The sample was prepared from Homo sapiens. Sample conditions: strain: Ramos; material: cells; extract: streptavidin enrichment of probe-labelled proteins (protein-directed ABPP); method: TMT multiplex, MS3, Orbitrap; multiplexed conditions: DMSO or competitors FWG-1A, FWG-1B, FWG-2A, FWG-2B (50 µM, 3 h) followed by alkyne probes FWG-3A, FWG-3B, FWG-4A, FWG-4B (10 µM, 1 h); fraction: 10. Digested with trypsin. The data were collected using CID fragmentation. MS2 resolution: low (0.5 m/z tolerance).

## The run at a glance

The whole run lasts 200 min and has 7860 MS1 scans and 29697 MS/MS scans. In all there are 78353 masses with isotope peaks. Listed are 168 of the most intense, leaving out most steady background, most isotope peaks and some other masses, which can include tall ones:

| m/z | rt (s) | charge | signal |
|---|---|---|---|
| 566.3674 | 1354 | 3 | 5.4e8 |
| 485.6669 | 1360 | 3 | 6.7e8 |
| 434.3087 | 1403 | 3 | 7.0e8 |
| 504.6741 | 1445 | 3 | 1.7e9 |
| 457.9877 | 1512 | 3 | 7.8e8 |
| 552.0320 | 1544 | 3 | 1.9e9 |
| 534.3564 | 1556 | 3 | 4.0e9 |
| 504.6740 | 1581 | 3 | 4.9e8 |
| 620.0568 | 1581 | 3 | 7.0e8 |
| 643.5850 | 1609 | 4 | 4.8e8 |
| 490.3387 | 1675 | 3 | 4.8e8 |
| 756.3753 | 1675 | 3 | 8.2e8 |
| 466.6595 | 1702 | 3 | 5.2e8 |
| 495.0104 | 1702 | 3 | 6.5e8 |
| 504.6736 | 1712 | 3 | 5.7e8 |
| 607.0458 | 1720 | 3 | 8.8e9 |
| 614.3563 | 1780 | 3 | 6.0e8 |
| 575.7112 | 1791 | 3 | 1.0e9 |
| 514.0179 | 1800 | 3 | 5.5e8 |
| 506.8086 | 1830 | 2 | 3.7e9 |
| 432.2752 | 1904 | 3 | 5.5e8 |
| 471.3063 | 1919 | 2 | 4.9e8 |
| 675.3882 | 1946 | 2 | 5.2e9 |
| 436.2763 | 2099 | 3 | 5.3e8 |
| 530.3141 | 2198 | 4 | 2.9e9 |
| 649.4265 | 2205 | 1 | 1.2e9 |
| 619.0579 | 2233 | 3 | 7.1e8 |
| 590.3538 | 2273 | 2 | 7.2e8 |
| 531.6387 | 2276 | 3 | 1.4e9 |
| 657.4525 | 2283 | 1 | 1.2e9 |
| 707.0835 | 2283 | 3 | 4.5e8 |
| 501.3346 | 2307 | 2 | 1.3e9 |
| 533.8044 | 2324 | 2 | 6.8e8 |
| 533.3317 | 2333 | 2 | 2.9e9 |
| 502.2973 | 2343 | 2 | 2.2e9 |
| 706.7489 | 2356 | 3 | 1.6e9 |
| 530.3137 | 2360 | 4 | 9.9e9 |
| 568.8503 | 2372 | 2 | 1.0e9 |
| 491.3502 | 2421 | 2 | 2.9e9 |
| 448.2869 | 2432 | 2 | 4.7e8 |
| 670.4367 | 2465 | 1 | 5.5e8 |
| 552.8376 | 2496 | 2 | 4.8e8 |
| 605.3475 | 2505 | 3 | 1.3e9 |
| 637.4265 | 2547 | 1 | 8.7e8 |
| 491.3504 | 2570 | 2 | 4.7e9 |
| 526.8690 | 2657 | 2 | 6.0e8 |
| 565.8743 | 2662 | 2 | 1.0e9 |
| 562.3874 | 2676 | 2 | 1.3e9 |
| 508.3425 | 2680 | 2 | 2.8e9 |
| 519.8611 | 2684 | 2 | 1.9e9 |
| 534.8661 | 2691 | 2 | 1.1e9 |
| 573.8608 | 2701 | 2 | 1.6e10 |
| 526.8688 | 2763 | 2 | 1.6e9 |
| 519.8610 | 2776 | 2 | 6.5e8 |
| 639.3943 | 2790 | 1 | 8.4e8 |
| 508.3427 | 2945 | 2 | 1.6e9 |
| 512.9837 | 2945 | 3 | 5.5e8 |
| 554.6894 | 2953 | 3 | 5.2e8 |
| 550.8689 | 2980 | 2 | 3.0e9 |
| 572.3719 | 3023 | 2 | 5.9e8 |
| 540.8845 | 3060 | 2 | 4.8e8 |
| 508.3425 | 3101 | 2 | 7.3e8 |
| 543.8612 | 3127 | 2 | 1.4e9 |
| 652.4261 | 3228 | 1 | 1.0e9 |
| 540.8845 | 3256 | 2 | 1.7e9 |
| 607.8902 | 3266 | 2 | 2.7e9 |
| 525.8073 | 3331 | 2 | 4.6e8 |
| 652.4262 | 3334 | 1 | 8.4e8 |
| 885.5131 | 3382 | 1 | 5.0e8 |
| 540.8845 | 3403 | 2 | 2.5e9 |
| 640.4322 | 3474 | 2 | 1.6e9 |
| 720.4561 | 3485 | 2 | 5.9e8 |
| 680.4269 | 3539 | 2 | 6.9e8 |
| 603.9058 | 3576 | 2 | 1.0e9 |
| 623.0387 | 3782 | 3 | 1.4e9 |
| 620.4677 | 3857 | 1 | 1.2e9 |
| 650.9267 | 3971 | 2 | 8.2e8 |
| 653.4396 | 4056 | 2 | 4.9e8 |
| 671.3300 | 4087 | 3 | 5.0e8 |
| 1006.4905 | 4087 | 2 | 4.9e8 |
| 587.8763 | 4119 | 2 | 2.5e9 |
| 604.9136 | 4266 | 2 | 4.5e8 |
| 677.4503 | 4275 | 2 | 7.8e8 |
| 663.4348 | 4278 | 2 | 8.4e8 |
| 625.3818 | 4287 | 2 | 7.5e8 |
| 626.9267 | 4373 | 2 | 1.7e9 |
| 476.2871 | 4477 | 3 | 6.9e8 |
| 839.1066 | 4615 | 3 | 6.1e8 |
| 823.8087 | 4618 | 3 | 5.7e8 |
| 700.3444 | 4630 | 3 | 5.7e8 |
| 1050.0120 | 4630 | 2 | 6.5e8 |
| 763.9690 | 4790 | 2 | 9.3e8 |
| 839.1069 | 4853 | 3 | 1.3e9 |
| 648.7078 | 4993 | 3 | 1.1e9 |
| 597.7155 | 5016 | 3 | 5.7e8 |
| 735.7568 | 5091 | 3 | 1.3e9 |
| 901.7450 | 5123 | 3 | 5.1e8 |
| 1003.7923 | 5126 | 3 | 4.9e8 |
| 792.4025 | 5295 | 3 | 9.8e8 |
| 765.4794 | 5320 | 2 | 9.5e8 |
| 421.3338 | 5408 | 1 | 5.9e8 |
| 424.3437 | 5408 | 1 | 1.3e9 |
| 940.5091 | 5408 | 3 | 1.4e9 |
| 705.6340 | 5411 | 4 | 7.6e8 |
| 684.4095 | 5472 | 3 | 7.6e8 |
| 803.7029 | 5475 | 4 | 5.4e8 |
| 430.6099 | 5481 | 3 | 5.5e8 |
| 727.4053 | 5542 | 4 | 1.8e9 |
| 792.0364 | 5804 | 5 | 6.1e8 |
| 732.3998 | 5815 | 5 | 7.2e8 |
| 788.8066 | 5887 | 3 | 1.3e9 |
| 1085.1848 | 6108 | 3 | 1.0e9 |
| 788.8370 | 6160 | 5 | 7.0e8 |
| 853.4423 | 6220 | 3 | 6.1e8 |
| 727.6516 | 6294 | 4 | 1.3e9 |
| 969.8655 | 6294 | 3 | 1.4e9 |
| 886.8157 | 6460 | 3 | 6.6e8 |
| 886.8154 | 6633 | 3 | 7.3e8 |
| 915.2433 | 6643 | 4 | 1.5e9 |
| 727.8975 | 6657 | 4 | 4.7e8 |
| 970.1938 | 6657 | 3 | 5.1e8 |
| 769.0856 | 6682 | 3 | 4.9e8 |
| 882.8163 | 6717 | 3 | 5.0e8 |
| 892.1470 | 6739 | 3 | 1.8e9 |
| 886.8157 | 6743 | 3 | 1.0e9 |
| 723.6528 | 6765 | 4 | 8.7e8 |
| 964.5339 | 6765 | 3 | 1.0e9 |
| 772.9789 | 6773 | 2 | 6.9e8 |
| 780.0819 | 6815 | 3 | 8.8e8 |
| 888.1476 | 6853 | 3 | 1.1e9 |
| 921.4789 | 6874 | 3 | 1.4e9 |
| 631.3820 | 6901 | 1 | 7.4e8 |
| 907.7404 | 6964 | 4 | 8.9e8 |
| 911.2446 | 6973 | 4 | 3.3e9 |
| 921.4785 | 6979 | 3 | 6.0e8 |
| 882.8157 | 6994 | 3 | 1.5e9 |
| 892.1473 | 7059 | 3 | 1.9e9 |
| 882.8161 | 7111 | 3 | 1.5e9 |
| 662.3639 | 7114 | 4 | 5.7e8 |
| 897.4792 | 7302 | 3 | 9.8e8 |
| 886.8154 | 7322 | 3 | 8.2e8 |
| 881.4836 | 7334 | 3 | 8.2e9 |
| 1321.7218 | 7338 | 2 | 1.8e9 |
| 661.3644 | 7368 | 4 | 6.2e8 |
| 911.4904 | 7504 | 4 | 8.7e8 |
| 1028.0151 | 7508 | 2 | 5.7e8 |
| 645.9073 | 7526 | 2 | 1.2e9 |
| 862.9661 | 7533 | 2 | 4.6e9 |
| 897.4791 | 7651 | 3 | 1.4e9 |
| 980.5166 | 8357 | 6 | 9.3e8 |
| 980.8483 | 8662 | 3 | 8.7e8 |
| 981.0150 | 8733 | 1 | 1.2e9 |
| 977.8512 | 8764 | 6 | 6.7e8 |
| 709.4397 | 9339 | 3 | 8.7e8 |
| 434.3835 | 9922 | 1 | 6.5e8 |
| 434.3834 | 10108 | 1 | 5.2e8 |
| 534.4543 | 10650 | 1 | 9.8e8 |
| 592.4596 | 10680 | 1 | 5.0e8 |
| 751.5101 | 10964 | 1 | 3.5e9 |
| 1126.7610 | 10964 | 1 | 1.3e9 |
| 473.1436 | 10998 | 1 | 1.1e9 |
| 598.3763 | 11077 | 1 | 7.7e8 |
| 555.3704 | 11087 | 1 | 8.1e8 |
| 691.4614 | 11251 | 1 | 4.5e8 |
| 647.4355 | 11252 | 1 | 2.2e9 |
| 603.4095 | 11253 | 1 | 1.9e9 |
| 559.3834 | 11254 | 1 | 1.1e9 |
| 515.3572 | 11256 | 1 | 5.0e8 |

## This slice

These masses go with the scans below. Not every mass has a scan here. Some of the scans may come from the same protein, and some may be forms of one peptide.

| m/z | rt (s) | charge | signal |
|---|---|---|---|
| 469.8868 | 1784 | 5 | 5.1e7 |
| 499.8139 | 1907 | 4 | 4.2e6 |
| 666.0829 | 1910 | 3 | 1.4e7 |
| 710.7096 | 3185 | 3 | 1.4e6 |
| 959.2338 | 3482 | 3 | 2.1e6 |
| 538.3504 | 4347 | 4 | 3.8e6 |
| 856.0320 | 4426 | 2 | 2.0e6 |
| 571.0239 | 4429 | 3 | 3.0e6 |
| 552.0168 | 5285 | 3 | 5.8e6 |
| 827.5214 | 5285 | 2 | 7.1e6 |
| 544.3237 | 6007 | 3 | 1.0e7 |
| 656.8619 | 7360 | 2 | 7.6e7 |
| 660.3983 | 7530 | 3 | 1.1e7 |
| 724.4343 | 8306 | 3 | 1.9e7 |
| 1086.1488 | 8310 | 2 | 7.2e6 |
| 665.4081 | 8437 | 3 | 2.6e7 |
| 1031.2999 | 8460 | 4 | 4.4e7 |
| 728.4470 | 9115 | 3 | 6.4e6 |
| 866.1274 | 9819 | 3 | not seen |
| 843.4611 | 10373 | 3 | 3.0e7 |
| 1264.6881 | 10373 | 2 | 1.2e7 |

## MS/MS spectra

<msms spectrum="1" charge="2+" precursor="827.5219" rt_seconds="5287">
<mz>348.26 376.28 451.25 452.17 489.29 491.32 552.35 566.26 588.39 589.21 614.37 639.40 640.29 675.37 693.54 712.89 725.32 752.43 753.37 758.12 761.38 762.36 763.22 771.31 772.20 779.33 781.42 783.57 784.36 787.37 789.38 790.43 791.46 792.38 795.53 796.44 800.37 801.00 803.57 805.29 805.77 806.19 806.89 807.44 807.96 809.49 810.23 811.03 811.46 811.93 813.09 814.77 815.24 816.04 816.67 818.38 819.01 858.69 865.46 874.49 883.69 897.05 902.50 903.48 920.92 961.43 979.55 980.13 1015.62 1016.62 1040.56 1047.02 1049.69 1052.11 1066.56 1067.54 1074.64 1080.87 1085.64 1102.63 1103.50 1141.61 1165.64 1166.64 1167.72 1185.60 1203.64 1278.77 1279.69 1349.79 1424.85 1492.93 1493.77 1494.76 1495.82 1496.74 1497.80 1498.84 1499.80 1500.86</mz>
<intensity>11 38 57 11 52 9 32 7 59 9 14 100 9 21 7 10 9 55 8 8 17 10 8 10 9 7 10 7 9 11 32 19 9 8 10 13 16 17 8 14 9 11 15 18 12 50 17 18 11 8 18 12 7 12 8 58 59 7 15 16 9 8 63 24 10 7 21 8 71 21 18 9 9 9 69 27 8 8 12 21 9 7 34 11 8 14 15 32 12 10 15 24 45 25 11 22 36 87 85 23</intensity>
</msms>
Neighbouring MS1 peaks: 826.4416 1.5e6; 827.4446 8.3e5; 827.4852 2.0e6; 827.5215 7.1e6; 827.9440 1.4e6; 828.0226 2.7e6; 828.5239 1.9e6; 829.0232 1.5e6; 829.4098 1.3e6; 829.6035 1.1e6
Assignment: (+304.21)-ALVSNLISTK(+304.21)
How sure: 99%
Ion assignments:
451.25,y1
552.35,y2
639.40,y3
752.43,y4
865.46,y5
979.55,y6
1066.56,y7
1165.64,y8
1278.77,y9
376.28,b1
489.29,b2
588.39,b3
675.37,b4
789.38,b5
902.50,b6
1015.62,b7
1102.63,b8
1203.64,b9
961.43,y6-H2O
1085.64,b8-NH3
1185.60,b9-H2O
348.26,a1
874.49,a6
1074.64,a8
818.38,p-H2O 2+
452.17,y1 iso1
589.21,b3 iso1
640.29,y3 iso1
753.37,y4 iso1
790.43,b5 iso1
903.48,b6 iso1
1016.62,b7 iso1
1067.54,y7 iso1
1103.50,b8 iso1
1166.64,y8 iso1
1279.69,y9 iso1

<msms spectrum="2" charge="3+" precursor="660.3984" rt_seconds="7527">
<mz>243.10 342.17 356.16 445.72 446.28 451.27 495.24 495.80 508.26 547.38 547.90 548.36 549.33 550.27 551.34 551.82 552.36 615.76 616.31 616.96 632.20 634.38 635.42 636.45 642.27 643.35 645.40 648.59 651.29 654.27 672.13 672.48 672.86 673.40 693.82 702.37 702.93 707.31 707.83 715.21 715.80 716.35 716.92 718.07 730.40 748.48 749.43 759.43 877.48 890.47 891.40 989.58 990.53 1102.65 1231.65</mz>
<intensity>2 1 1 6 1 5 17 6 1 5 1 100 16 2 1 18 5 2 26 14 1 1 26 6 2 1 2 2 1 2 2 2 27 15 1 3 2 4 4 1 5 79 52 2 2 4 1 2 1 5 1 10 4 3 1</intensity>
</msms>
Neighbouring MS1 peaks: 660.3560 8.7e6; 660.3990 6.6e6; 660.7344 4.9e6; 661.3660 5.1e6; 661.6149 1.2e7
Assignment: (+304.21)-VLQNMVLELSPK(+304.21)
How sure: 99%
Ion assignments:
451.27,y1
548.36,y2
635.42,y3
748.48,y4
759.43,b4
890.47,b5
445.72,b5 2+
989.58,b6
495.24,b6 2+
1102.65,b7
551.82,b7 2+
1231.65,b8
616.31,b8 2+
672.86,b9 2+
716.35,b10 2+
707.31,b10-H2O 2+
549.33,y2 iso1
636.45,y3 iso1
749.43,y4 iso1
891.40,b5 iso1

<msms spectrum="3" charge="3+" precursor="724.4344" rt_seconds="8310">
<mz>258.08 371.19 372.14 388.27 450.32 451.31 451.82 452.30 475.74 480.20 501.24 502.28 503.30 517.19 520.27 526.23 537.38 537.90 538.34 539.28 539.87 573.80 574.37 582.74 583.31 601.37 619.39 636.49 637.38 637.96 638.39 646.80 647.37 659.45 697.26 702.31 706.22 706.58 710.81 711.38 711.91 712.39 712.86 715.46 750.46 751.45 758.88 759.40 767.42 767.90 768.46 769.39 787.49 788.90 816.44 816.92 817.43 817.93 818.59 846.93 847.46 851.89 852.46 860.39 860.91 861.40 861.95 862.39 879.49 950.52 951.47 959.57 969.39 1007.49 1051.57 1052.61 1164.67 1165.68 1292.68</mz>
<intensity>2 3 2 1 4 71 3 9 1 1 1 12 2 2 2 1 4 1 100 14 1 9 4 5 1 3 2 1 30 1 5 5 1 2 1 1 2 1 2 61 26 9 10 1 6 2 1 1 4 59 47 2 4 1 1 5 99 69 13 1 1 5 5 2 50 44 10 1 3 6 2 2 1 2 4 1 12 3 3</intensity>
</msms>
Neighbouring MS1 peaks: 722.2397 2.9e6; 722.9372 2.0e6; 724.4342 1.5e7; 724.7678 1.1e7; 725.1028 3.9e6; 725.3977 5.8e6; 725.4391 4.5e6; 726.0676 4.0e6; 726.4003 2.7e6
Assignment: (+304.21)-LQLQYTLQELVSK(+304.21)
How sure: 99%
Ion assignments:
451.31,y1
538.34,y2
637.38,y3
750.46,y4
879.49,y5
787.49,b4
950.52,b5
1051.57,b6
1164.67,b7
582.74,b7 2+
1292.68,b8
646.80,b8 2+
711.38,b9 2+
767.90,b10 2+
817.43,b11 2+
860.91,b12 2+
573.80,b7-H2O 2+
851.89,b12-H2O 2+
539.28,y2 iso1
751.45,y4 iso1
951.47,b5 iso1
1052.61,b6 iso1
1165.68,b7 iso1

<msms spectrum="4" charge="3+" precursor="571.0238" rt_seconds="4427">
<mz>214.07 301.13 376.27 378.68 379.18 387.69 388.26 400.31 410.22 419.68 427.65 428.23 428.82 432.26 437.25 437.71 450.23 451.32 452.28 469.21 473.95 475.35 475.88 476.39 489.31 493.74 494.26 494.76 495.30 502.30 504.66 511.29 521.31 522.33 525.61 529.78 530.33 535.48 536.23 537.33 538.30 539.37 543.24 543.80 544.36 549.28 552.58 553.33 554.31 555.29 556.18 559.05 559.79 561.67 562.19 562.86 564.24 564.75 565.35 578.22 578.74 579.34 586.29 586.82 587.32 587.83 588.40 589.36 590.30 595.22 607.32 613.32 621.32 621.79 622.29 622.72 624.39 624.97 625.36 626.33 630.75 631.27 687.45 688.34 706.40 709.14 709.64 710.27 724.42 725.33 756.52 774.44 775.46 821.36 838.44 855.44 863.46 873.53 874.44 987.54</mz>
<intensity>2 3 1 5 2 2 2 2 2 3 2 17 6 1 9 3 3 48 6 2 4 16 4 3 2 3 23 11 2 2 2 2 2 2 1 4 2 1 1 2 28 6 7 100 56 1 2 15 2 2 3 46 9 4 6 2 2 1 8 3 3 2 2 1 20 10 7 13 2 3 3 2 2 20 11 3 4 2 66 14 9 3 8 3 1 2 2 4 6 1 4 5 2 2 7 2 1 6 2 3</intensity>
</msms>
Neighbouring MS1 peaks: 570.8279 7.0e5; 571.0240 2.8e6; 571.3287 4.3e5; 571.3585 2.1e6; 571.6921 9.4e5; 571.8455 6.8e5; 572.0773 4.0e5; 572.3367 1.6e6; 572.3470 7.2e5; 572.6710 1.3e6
Assignment: (+304.21)-ALVVSVNVSSK(+304.21)
How sure: 99%
Ion assignments:
451.32,y1
538.30,y2
625.36,y3
724.42,y4
838.44,y5
419.68,y5 2+
687.45,b4
774.44,b5
387.69,b5 2+
873.53,b6
437.25,b6 2+
987.54,b7
494.26,b7 2+
543.80,b8 2+
587.32,b9 2+
630.75,b10 2+
607.32,y3-H2O
553.33,y8-H2O 2+
756.52,b5-H2O
428.23,b6-H2O 2+
621.79,b10-H2O 2+
565.35,p-H2O 3+
452.28,y1 iso1
539.37,y2 iso1
626.33,y3 iso1
688.34,b4 iso1
725.33,y4 iso1
775.46,b5 iso1
874.44,b6 iso1

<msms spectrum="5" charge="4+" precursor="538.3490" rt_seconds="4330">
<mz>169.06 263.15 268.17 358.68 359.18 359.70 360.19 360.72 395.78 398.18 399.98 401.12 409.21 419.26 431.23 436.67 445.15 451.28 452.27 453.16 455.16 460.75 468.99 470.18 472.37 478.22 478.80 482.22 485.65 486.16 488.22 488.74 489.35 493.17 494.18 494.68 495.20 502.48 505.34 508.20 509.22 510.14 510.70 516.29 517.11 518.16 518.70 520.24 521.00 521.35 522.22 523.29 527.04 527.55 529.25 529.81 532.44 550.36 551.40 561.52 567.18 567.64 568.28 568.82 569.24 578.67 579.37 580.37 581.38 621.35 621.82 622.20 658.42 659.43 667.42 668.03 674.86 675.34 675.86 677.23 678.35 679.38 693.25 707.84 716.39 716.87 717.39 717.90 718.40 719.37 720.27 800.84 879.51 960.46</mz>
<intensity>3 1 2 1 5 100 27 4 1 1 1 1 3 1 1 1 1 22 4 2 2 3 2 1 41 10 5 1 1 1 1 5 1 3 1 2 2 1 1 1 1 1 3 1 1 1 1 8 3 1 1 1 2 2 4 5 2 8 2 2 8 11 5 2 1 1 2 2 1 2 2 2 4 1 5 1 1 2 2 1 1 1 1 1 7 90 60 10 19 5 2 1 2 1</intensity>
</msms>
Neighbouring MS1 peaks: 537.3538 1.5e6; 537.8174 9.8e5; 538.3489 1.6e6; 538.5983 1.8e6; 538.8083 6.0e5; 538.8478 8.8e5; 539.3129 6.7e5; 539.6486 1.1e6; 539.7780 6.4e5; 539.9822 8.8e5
Assignment: (+304.21)-IGLK(+304.21)DPTVPAVK(+304.21)
How sure: 95%
Ion assignments:
451.28,y1
550.36,y2
621.35,y3
359.70,y4 2+
409.21,y5 2+
667.42,b7 2+
716.87,b8 2+
658.42,b7-H2O 2+
452.27,y1 iso1
551.40,y2 iso1

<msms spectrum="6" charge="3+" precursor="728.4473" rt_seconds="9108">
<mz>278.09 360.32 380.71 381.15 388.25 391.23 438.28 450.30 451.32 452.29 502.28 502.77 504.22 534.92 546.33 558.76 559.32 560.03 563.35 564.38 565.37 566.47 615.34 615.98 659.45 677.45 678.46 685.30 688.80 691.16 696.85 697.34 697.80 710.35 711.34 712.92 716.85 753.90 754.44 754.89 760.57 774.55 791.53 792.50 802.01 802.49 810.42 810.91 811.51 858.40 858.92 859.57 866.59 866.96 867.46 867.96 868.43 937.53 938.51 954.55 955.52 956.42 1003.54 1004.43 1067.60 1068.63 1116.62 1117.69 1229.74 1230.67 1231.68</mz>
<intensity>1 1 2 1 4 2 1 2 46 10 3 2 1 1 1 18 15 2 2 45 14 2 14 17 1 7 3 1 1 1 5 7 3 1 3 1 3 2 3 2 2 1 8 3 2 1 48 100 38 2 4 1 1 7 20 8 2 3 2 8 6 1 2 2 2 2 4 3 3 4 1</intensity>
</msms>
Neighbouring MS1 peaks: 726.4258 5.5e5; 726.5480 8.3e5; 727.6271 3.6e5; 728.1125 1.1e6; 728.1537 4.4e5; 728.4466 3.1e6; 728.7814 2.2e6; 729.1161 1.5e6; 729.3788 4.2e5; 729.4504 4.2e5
Assignment: (+42.01)-ATLK(+304.21)DQLIYNLLK(+304.21)
How sure: 99%
Ion assignments:
451.32,y1
564.38,y2
677.45,y3
791.53,y4
954.55,y5
760.57,b4
1003.54,b6
502.28,b6 2+
1116.62,b7
558.76,b7 2+
1229.74,b8
615.34,b8 2+
697.34,b9 2+
753.90,b10 2+
810.91,b11 2+
867.46,b12 2+
937.53,y5-NH3
452.29,y1 iso1
565.37,y2 iso1
678.46,y3 iso1
792.50,y4 iso1
938.51,y5-NH3 iso1
955.52,y5 iso1
1117.69,b7 iso1

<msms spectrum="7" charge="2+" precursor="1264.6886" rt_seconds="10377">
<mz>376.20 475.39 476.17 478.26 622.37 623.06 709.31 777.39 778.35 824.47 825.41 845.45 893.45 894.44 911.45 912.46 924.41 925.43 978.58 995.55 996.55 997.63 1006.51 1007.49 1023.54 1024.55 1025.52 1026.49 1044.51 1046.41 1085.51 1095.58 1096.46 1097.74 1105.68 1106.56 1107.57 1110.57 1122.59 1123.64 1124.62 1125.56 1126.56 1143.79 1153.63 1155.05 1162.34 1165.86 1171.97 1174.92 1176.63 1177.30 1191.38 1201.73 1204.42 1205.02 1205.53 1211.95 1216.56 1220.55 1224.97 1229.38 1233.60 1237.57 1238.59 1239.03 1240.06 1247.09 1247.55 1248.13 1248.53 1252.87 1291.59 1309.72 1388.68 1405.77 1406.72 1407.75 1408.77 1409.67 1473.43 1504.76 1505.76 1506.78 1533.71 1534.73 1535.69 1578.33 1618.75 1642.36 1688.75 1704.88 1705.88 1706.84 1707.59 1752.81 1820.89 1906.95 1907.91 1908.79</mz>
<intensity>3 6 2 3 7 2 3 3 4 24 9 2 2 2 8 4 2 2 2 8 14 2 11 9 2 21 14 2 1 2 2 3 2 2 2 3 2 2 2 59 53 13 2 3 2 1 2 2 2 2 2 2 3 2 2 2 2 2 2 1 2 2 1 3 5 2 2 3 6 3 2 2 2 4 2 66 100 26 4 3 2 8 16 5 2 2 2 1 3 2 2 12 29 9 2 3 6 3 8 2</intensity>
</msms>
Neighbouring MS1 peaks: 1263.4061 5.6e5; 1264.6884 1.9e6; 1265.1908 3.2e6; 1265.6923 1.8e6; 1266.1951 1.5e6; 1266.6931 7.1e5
Assignment: (+304.21)-AVFSDSLVPALEAFGLEGVFR
How sure: 99%
Ion assignments:
478.26,y4
777.39,y7
924.41,y8
995.55,y9
1124.62,y10
1237.57,y11
1405.77,y13
1504.76,y14
1704.88,y16
1906.95,y18
376.20,b1
475.39,b2
622.37,b3
709.31,b4
824.47,b5
911.45,b6
1024.55,b7
1123.64,b8
978.58,y9-NH3
1388.68,y13-NH3
893.45,b6-H2O
1006.51,b7-H2O
996.55,a7
1095.58,a8
1505.76,a12
825.41,b5 iso1
912.46,b6 iso1
1007.49,b7-H2O iso1
1025.52,b7 iso1
1125.56,y10 iso1

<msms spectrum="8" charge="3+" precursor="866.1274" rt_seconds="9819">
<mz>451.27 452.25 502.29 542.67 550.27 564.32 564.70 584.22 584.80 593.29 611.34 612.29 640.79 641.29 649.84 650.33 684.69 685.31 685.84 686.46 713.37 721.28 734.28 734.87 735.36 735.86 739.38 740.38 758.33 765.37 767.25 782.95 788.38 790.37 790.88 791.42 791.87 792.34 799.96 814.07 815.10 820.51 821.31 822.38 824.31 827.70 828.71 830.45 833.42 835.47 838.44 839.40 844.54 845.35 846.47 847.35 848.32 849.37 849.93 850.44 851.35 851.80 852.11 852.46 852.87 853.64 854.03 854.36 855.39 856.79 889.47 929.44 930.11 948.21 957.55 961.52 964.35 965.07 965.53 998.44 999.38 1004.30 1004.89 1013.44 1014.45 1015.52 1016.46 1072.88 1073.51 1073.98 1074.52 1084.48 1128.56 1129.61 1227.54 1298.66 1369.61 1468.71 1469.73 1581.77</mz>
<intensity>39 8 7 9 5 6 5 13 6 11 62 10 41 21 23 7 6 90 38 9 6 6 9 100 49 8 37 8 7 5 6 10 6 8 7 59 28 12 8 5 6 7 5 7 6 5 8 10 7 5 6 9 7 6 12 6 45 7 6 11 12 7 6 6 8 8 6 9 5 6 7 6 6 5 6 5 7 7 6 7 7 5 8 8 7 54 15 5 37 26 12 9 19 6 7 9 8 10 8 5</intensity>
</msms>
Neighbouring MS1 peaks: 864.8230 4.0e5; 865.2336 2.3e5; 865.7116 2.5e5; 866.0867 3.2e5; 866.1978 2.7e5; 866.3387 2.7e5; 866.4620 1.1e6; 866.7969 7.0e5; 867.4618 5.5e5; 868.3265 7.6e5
Assignment: (+304.21)-AGGFNDFATLAVIFEQC(+57.02)K(+304.21)
How sure: 99%
Ion assignments:
451.27,y1
611.34,y2
739.38,y3
1015.52,y5
1128.56,y6
1013.44,b7
1084.48,b8
1369.61,b11
685.31,b11 2+
1468.71,b12
734.87,b12 2+
1581.77,b13
791.42,b13 2+
929.44,b15 2+
1073.51,b17 2+
850.44,y4-H2O
851.35,y4-NH3
998.44,y5-NH3
848.32,b6-H2O
584.22,b9-H2O 2+
640.79,b10-H2O 2+
838.44,a6
593.29,b9 2+ or y2-H2O
649.84,b10 2+ or y8 2+
1298.66,y8 or b10
452.25,y1 iso1
612.29,y2 iso1
740.38,y3 iso1
1016.46,y5 iso1
1129.61,y6 iso1
1469.73,b12 iso1

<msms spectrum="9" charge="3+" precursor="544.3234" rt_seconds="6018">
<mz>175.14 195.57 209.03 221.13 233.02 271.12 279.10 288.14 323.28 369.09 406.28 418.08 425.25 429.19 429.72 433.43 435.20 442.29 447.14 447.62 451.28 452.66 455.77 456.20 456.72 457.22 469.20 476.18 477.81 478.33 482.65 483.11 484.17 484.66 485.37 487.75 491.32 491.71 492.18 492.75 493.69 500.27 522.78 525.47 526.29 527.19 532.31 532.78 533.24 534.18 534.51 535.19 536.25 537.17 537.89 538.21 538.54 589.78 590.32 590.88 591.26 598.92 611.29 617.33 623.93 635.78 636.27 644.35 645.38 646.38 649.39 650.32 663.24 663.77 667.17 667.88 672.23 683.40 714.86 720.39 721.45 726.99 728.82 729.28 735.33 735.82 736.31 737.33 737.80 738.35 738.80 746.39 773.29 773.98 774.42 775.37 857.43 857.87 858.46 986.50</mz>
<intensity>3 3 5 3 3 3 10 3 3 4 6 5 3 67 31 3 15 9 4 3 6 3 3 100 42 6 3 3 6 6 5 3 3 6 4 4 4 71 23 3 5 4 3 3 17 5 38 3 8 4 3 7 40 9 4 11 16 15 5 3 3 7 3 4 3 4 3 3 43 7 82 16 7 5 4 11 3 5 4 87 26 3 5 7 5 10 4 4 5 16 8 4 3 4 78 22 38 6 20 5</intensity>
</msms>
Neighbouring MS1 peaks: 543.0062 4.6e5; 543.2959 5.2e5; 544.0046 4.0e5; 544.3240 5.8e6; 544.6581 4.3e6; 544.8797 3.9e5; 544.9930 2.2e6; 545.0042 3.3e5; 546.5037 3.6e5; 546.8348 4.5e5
Assignment: (+304.21)-INIEHALTFLR
How sure: 99%
Ion assignments:
175.14,y1
288.14,y2
435.20,y3
536.25,y4
649.39,y5
720.39,y6
857.43,y7
429.19,y7 2+
986.50,y8
493.69,y8 2+
532.31,b2
645.38,b3
774.42,b4
456.20,b5 2+
491.71,b6 2+
589.78,b8-H2O 2+
538.54,p-H2O 3+
537.17,y4 iso1
646.38,b3 iso1
650.32,y5 iso1
721.45,y6 iso1
775.37,b4 iso1

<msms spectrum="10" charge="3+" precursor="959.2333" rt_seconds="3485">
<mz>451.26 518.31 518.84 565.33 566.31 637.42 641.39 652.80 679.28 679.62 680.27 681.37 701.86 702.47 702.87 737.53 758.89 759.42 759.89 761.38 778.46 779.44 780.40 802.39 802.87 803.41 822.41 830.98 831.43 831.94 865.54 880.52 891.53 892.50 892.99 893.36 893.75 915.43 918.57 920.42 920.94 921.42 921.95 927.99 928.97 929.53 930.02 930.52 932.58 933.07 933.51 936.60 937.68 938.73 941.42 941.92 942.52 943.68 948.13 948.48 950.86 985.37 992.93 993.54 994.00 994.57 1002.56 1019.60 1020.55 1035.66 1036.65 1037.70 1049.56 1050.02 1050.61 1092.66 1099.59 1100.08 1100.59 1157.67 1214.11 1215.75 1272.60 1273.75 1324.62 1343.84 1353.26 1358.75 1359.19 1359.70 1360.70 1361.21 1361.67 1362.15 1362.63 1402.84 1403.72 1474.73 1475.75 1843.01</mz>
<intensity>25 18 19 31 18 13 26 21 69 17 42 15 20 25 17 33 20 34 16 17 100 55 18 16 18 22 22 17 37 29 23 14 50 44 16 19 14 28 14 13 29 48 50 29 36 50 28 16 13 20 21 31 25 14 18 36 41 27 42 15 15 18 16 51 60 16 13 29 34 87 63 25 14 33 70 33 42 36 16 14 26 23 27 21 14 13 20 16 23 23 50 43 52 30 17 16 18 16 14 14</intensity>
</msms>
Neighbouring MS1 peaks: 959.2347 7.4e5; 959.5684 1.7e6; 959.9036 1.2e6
Assignment: (+304.21)-K(+304.21)QAVGPGGVNSGPVQIVNNK(+304.21)
How sure: 99%
Ion assignments:
451.26,y1
565.33,y2
679.28,y3
778.46,y4
891.53,y5
1019.60,y6
1215.75,y8
1272.60,y9
1359.70,y10
892.99,y15 2+
921.42,y16 2+
865.54,b2
936.60,b3
1035.66,b4
518.31,b4 2+
1092.66,b5
1402.84,b9
701.86,b9 2+
759.42,b10 2+
802.87,b11 2+
831.43,b12 2+
929.53,b14 2+
993.54,b15 2+
1050.02,b16 2+
1099.59,b17 2+
761.38,y4-NH3
1002.56,y6-NH3
918.57,b3-H2O
737.53,b1 or y11 2+
779.44,y4 iso1
1036.65,b4 iso1
1273.75,y9 iso1
1403.72,b9 iso1

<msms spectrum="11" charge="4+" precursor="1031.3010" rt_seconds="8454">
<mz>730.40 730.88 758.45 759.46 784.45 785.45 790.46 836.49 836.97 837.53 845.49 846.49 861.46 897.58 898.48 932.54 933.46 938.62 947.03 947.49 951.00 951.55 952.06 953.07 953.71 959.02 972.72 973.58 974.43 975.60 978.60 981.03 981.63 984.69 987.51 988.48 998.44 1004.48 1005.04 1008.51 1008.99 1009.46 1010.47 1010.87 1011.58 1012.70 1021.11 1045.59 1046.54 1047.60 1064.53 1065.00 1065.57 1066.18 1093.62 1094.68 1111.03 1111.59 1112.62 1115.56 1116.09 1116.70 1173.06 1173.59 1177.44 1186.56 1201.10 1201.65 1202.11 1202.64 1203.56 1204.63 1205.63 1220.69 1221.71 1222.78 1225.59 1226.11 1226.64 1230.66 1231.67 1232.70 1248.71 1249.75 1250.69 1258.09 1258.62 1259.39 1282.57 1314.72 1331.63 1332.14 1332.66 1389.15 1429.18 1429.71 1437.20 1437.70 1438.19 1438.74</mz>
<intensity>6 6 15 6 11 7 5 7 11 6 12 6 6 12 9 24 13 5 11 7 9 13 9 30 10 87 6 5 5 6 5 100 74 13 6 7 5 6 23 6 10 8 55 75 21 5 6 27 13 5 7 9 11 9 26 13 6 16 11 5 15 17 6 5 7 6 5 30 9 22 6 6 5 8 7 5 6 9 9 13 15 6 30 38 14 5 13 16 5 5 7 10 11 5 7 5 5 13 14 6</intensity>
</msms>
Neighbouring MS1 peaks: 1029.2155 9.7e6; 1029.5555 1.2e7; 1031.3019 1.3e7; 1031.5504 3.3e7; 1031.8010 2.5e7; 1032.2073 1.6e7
Assignment: unassigned

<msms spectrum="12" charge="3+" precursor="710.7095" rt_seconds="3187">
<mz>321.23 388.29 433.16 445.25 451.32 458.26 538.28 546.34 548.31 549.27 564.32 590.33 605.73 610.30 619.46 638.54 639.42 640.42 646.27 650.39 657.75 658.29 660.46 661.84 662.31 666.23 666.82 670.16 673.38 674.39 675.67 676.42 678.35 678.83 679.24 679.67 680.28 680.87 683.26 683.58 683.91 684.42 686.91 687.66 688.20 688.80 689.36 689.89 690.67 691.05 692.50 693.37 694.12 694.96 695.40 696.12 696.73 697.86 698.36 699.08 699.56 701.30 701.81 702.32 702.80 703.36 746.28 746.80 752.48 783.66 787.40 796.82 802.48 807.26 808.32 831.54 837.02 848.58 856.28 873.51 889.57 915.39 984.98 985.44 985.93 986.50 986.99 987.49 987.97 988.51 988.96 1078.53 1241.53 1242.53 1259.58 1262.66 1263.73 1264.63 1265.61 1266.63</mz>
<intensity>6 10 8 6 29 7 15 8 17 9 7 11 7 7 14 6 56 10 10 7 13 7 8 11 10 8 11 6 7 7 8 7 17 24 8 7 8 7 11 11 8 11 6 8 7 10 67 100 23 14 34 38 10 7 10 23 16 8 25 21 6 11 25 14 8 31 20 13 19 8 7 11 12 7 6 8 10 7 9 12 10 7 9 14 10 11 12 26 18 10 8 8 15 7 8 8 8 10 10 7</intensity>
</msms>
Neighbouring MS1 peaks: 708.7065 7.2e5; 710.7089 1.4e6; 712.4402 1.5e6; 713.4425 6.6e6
Assignment: (+304.21)-M(+15.99)YSNVYYHITSK(+304.21)
How sure: 99%
Ion assignments:
451.32,y1
538.28,y2
639.42,y3
752.48,y4
889.57,y5
445.25,y5 2+
702.32,b3
915.39,b5
1078.53,b6
1241.53,b7
689.89,b8 2+
746.28,b9 2+
796.82,b10 2+
680.87,b8-H2O 2+
640.42,y3 iso1
1242.53,b7 iso1

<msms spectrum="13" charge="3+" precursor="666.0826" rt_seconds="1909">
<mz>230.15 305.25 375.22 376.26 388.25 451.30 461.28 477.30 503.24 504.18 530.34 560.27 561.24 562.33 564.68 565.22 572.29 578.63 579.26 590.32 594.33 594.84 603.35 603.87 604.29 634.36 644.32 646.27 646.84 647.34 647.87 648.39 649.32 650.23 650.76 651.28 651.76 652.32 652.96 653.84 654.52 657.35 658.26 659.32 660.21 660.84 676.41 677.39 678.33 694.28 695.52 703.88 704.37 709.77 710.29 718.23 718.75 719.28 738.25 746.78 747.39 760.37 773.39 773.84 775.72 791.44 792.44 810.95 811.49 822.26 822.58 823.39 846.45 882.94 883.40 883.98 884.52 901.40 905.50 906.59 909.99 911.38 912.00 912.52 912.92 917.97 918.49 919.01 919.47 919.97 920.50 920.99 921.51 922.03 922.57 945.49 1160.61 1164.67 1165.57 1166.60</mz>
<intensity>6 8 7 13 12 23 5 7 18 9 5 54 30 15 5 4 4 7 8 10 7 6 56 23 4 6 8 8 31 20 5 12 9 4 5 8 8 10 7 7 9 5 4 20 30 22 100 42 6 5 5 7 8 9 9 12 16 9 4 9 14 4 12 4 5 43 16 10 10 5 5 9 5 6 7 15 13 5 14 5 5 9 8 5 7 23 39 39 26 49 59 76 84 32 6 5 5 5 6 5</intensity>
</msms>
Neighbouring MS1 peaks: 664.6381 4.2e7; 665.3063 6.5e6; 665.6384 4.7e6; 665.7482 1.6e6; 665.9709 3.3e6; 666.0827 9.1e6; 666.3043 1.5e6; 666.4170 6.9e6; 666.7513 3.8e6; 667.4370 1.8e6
Assignment: (+304.21)-ATLSNPK(+304.21)PQK(+304.21)
How sure: 99%
Ion assignments:
451.30,y1
579.26,y2
676.41,y3
603.35,y5 2+
703.88,y7 2+
811.49,y9 2+
376.26,b1
477.30,b2
590.32,b3
791.44,b5
709.77,b8 2+
659.32,b4-H2O or y3-NH3
660.84,b7 2+ or y6 2+
773.39,b9 2+ or b5-H2O
792.44,b5 iso1

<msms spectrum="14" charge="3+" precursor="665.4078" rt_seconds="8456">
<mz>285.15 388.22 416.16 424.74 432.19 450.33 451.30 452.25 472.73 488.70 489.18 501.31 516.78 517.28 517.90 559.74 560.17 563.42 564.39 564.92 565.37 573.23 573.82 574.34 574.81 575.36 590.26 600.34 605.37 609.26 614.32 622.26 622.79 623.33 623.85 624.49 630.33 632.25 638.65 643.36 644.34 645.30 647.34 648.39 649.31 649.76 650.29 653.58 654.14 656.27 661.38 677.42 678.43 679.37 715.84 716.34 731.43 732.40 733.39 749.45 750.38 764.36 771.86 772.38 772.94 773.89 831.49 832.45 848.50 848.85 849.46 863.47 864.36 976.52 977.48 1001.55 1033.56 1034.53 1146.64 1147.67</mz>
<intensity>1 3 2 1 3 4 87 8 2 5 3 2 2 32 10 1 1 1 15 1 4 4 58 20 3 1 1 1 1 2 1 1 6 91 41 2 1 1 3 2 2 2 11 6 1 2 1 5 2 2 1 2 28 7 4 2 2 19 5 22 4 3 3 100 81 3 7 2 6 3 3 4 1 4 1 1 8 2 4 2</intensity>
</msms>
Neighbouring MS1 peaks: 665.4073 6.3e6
Assignment: (+304.21)-GSSIDVLGIVANLK(+304.21)
How sure: 99%
Ion assignments:
451.30,y1
564.39,y2
678.43,y3
749.45,y4
848.50,y5
764.36,b5
863.47,b6
976.52,b7
1033.56,b8
517.28,b8 2+
1146.64,b9
573.82,b9 2+
623.33,b10 2+
772.38,b13 2+
732.40,y4-NH3
831.49,y5-NH3
452.25,y1 iso1
679.37,y3 iso1
733.39,y4-NH3 iso1
750.38,y4 iso1
832.45,y5-NH3 iso1
864.36,b6 iso1
977.48,b7 iso1
1034.53,b8 iso1
1147.67,b9 iso1

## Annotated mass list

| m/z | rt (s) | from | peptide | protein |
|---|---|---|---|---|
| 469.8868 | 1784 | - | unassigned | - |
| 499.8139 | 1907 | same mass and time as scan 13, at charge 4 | (+304.21)-ATLSNPK(+304.21)PQK(+304.21) | CHAMP1 |
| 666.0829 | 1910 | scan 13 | (+304.21)-ATLSNPK(+304.21)PQK(+304.21) | CHAMP1 |
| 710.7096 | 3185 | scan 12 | (+304.21)-M(+15.99)YSNVYYHITSK(+304.21) | CHAMP1 |
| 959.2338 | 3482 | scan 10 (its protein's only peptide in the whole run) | (+304.21)-K(+304.21)QAVGPGGVNSGPVQIVNNK(+304.21) | PTOV1 (rests on one peptide) |
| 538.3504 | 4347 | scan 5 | (+304.21)-IGLK(+304.21)DPTVPAVK(+304.21) | SYNE2 |
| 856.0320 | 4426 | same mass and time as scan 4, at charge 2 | (+304.21)-ALVVSVNVSSK(+304.21) | SYNE2 |
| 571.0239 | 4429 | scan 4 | (+304.21)-ALVVSVNVSSK(+304.21) | SYNE2 |
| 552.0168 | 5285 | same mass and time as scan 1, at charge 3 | (+304.21)-ALVSNLISTK(+304.21) | SYNE2 |
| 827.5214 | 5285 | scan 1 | (+304.21)-ALVSNLISTK(+304.21) | SYNE2 |
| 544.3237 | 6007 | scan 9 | (+304.21)-INIEHALTFLR | SYNE2 |
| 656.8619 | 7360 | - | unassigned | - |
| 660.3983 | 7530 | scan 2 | (+304.21)-VLQNMVLELSPK(+304.21) | SYNE2 |
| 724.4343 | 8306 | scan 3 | (+304.21)-LQLQYTLQELVSK(+304.21) | SYNE2 |
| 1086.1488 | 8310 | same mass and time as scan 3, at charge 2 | (+304.21)-LQLQYTLQELVSK(+304.21) | SYNE2 |
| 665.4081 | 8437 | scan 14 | (+304.21)-GSSIDVLGIVANLK(+304.21) | CRYBG1 |
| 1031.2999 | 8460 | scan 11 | unassigned | - |
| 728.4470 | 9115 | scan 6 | (+42.01)-ATLK(+304.21)DQLIYNLLK(+304.21) | LDHA |
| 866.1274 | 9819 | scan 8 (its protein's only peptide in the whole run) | (+304.21)-AGGFNDFATLAVIFEQC(+57.02)K(+304.21) | DHX40 (rests on one peptide) |
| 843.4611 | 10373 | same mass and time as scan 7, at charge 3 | (+304.21)-AVFSDSLVPALEAFGLEGVFR | PDE12 |
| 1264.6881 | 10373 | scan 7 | (+304.21)-AVFSDSLVPALEAFGLEGVFR | PDE12 |

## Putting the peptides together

- Scans 1, 2, 3, 4, 5 and 9: 6 peptides of Nesprin-2 (SYNE2, Q8WXH0). These scans cover residues 92-102, 1453-1464, 3136-3147, 3327-3339, 3405-3414 and 6608-6618 of its 6885 residues.
- Scans 12 and 13: 2 peptides of Chromosome alignment-maintaining phosphoprotein 1 (CHAMP1, Q96JM3). These scans cover residues 73-84 and 220-229 of its 812 residues.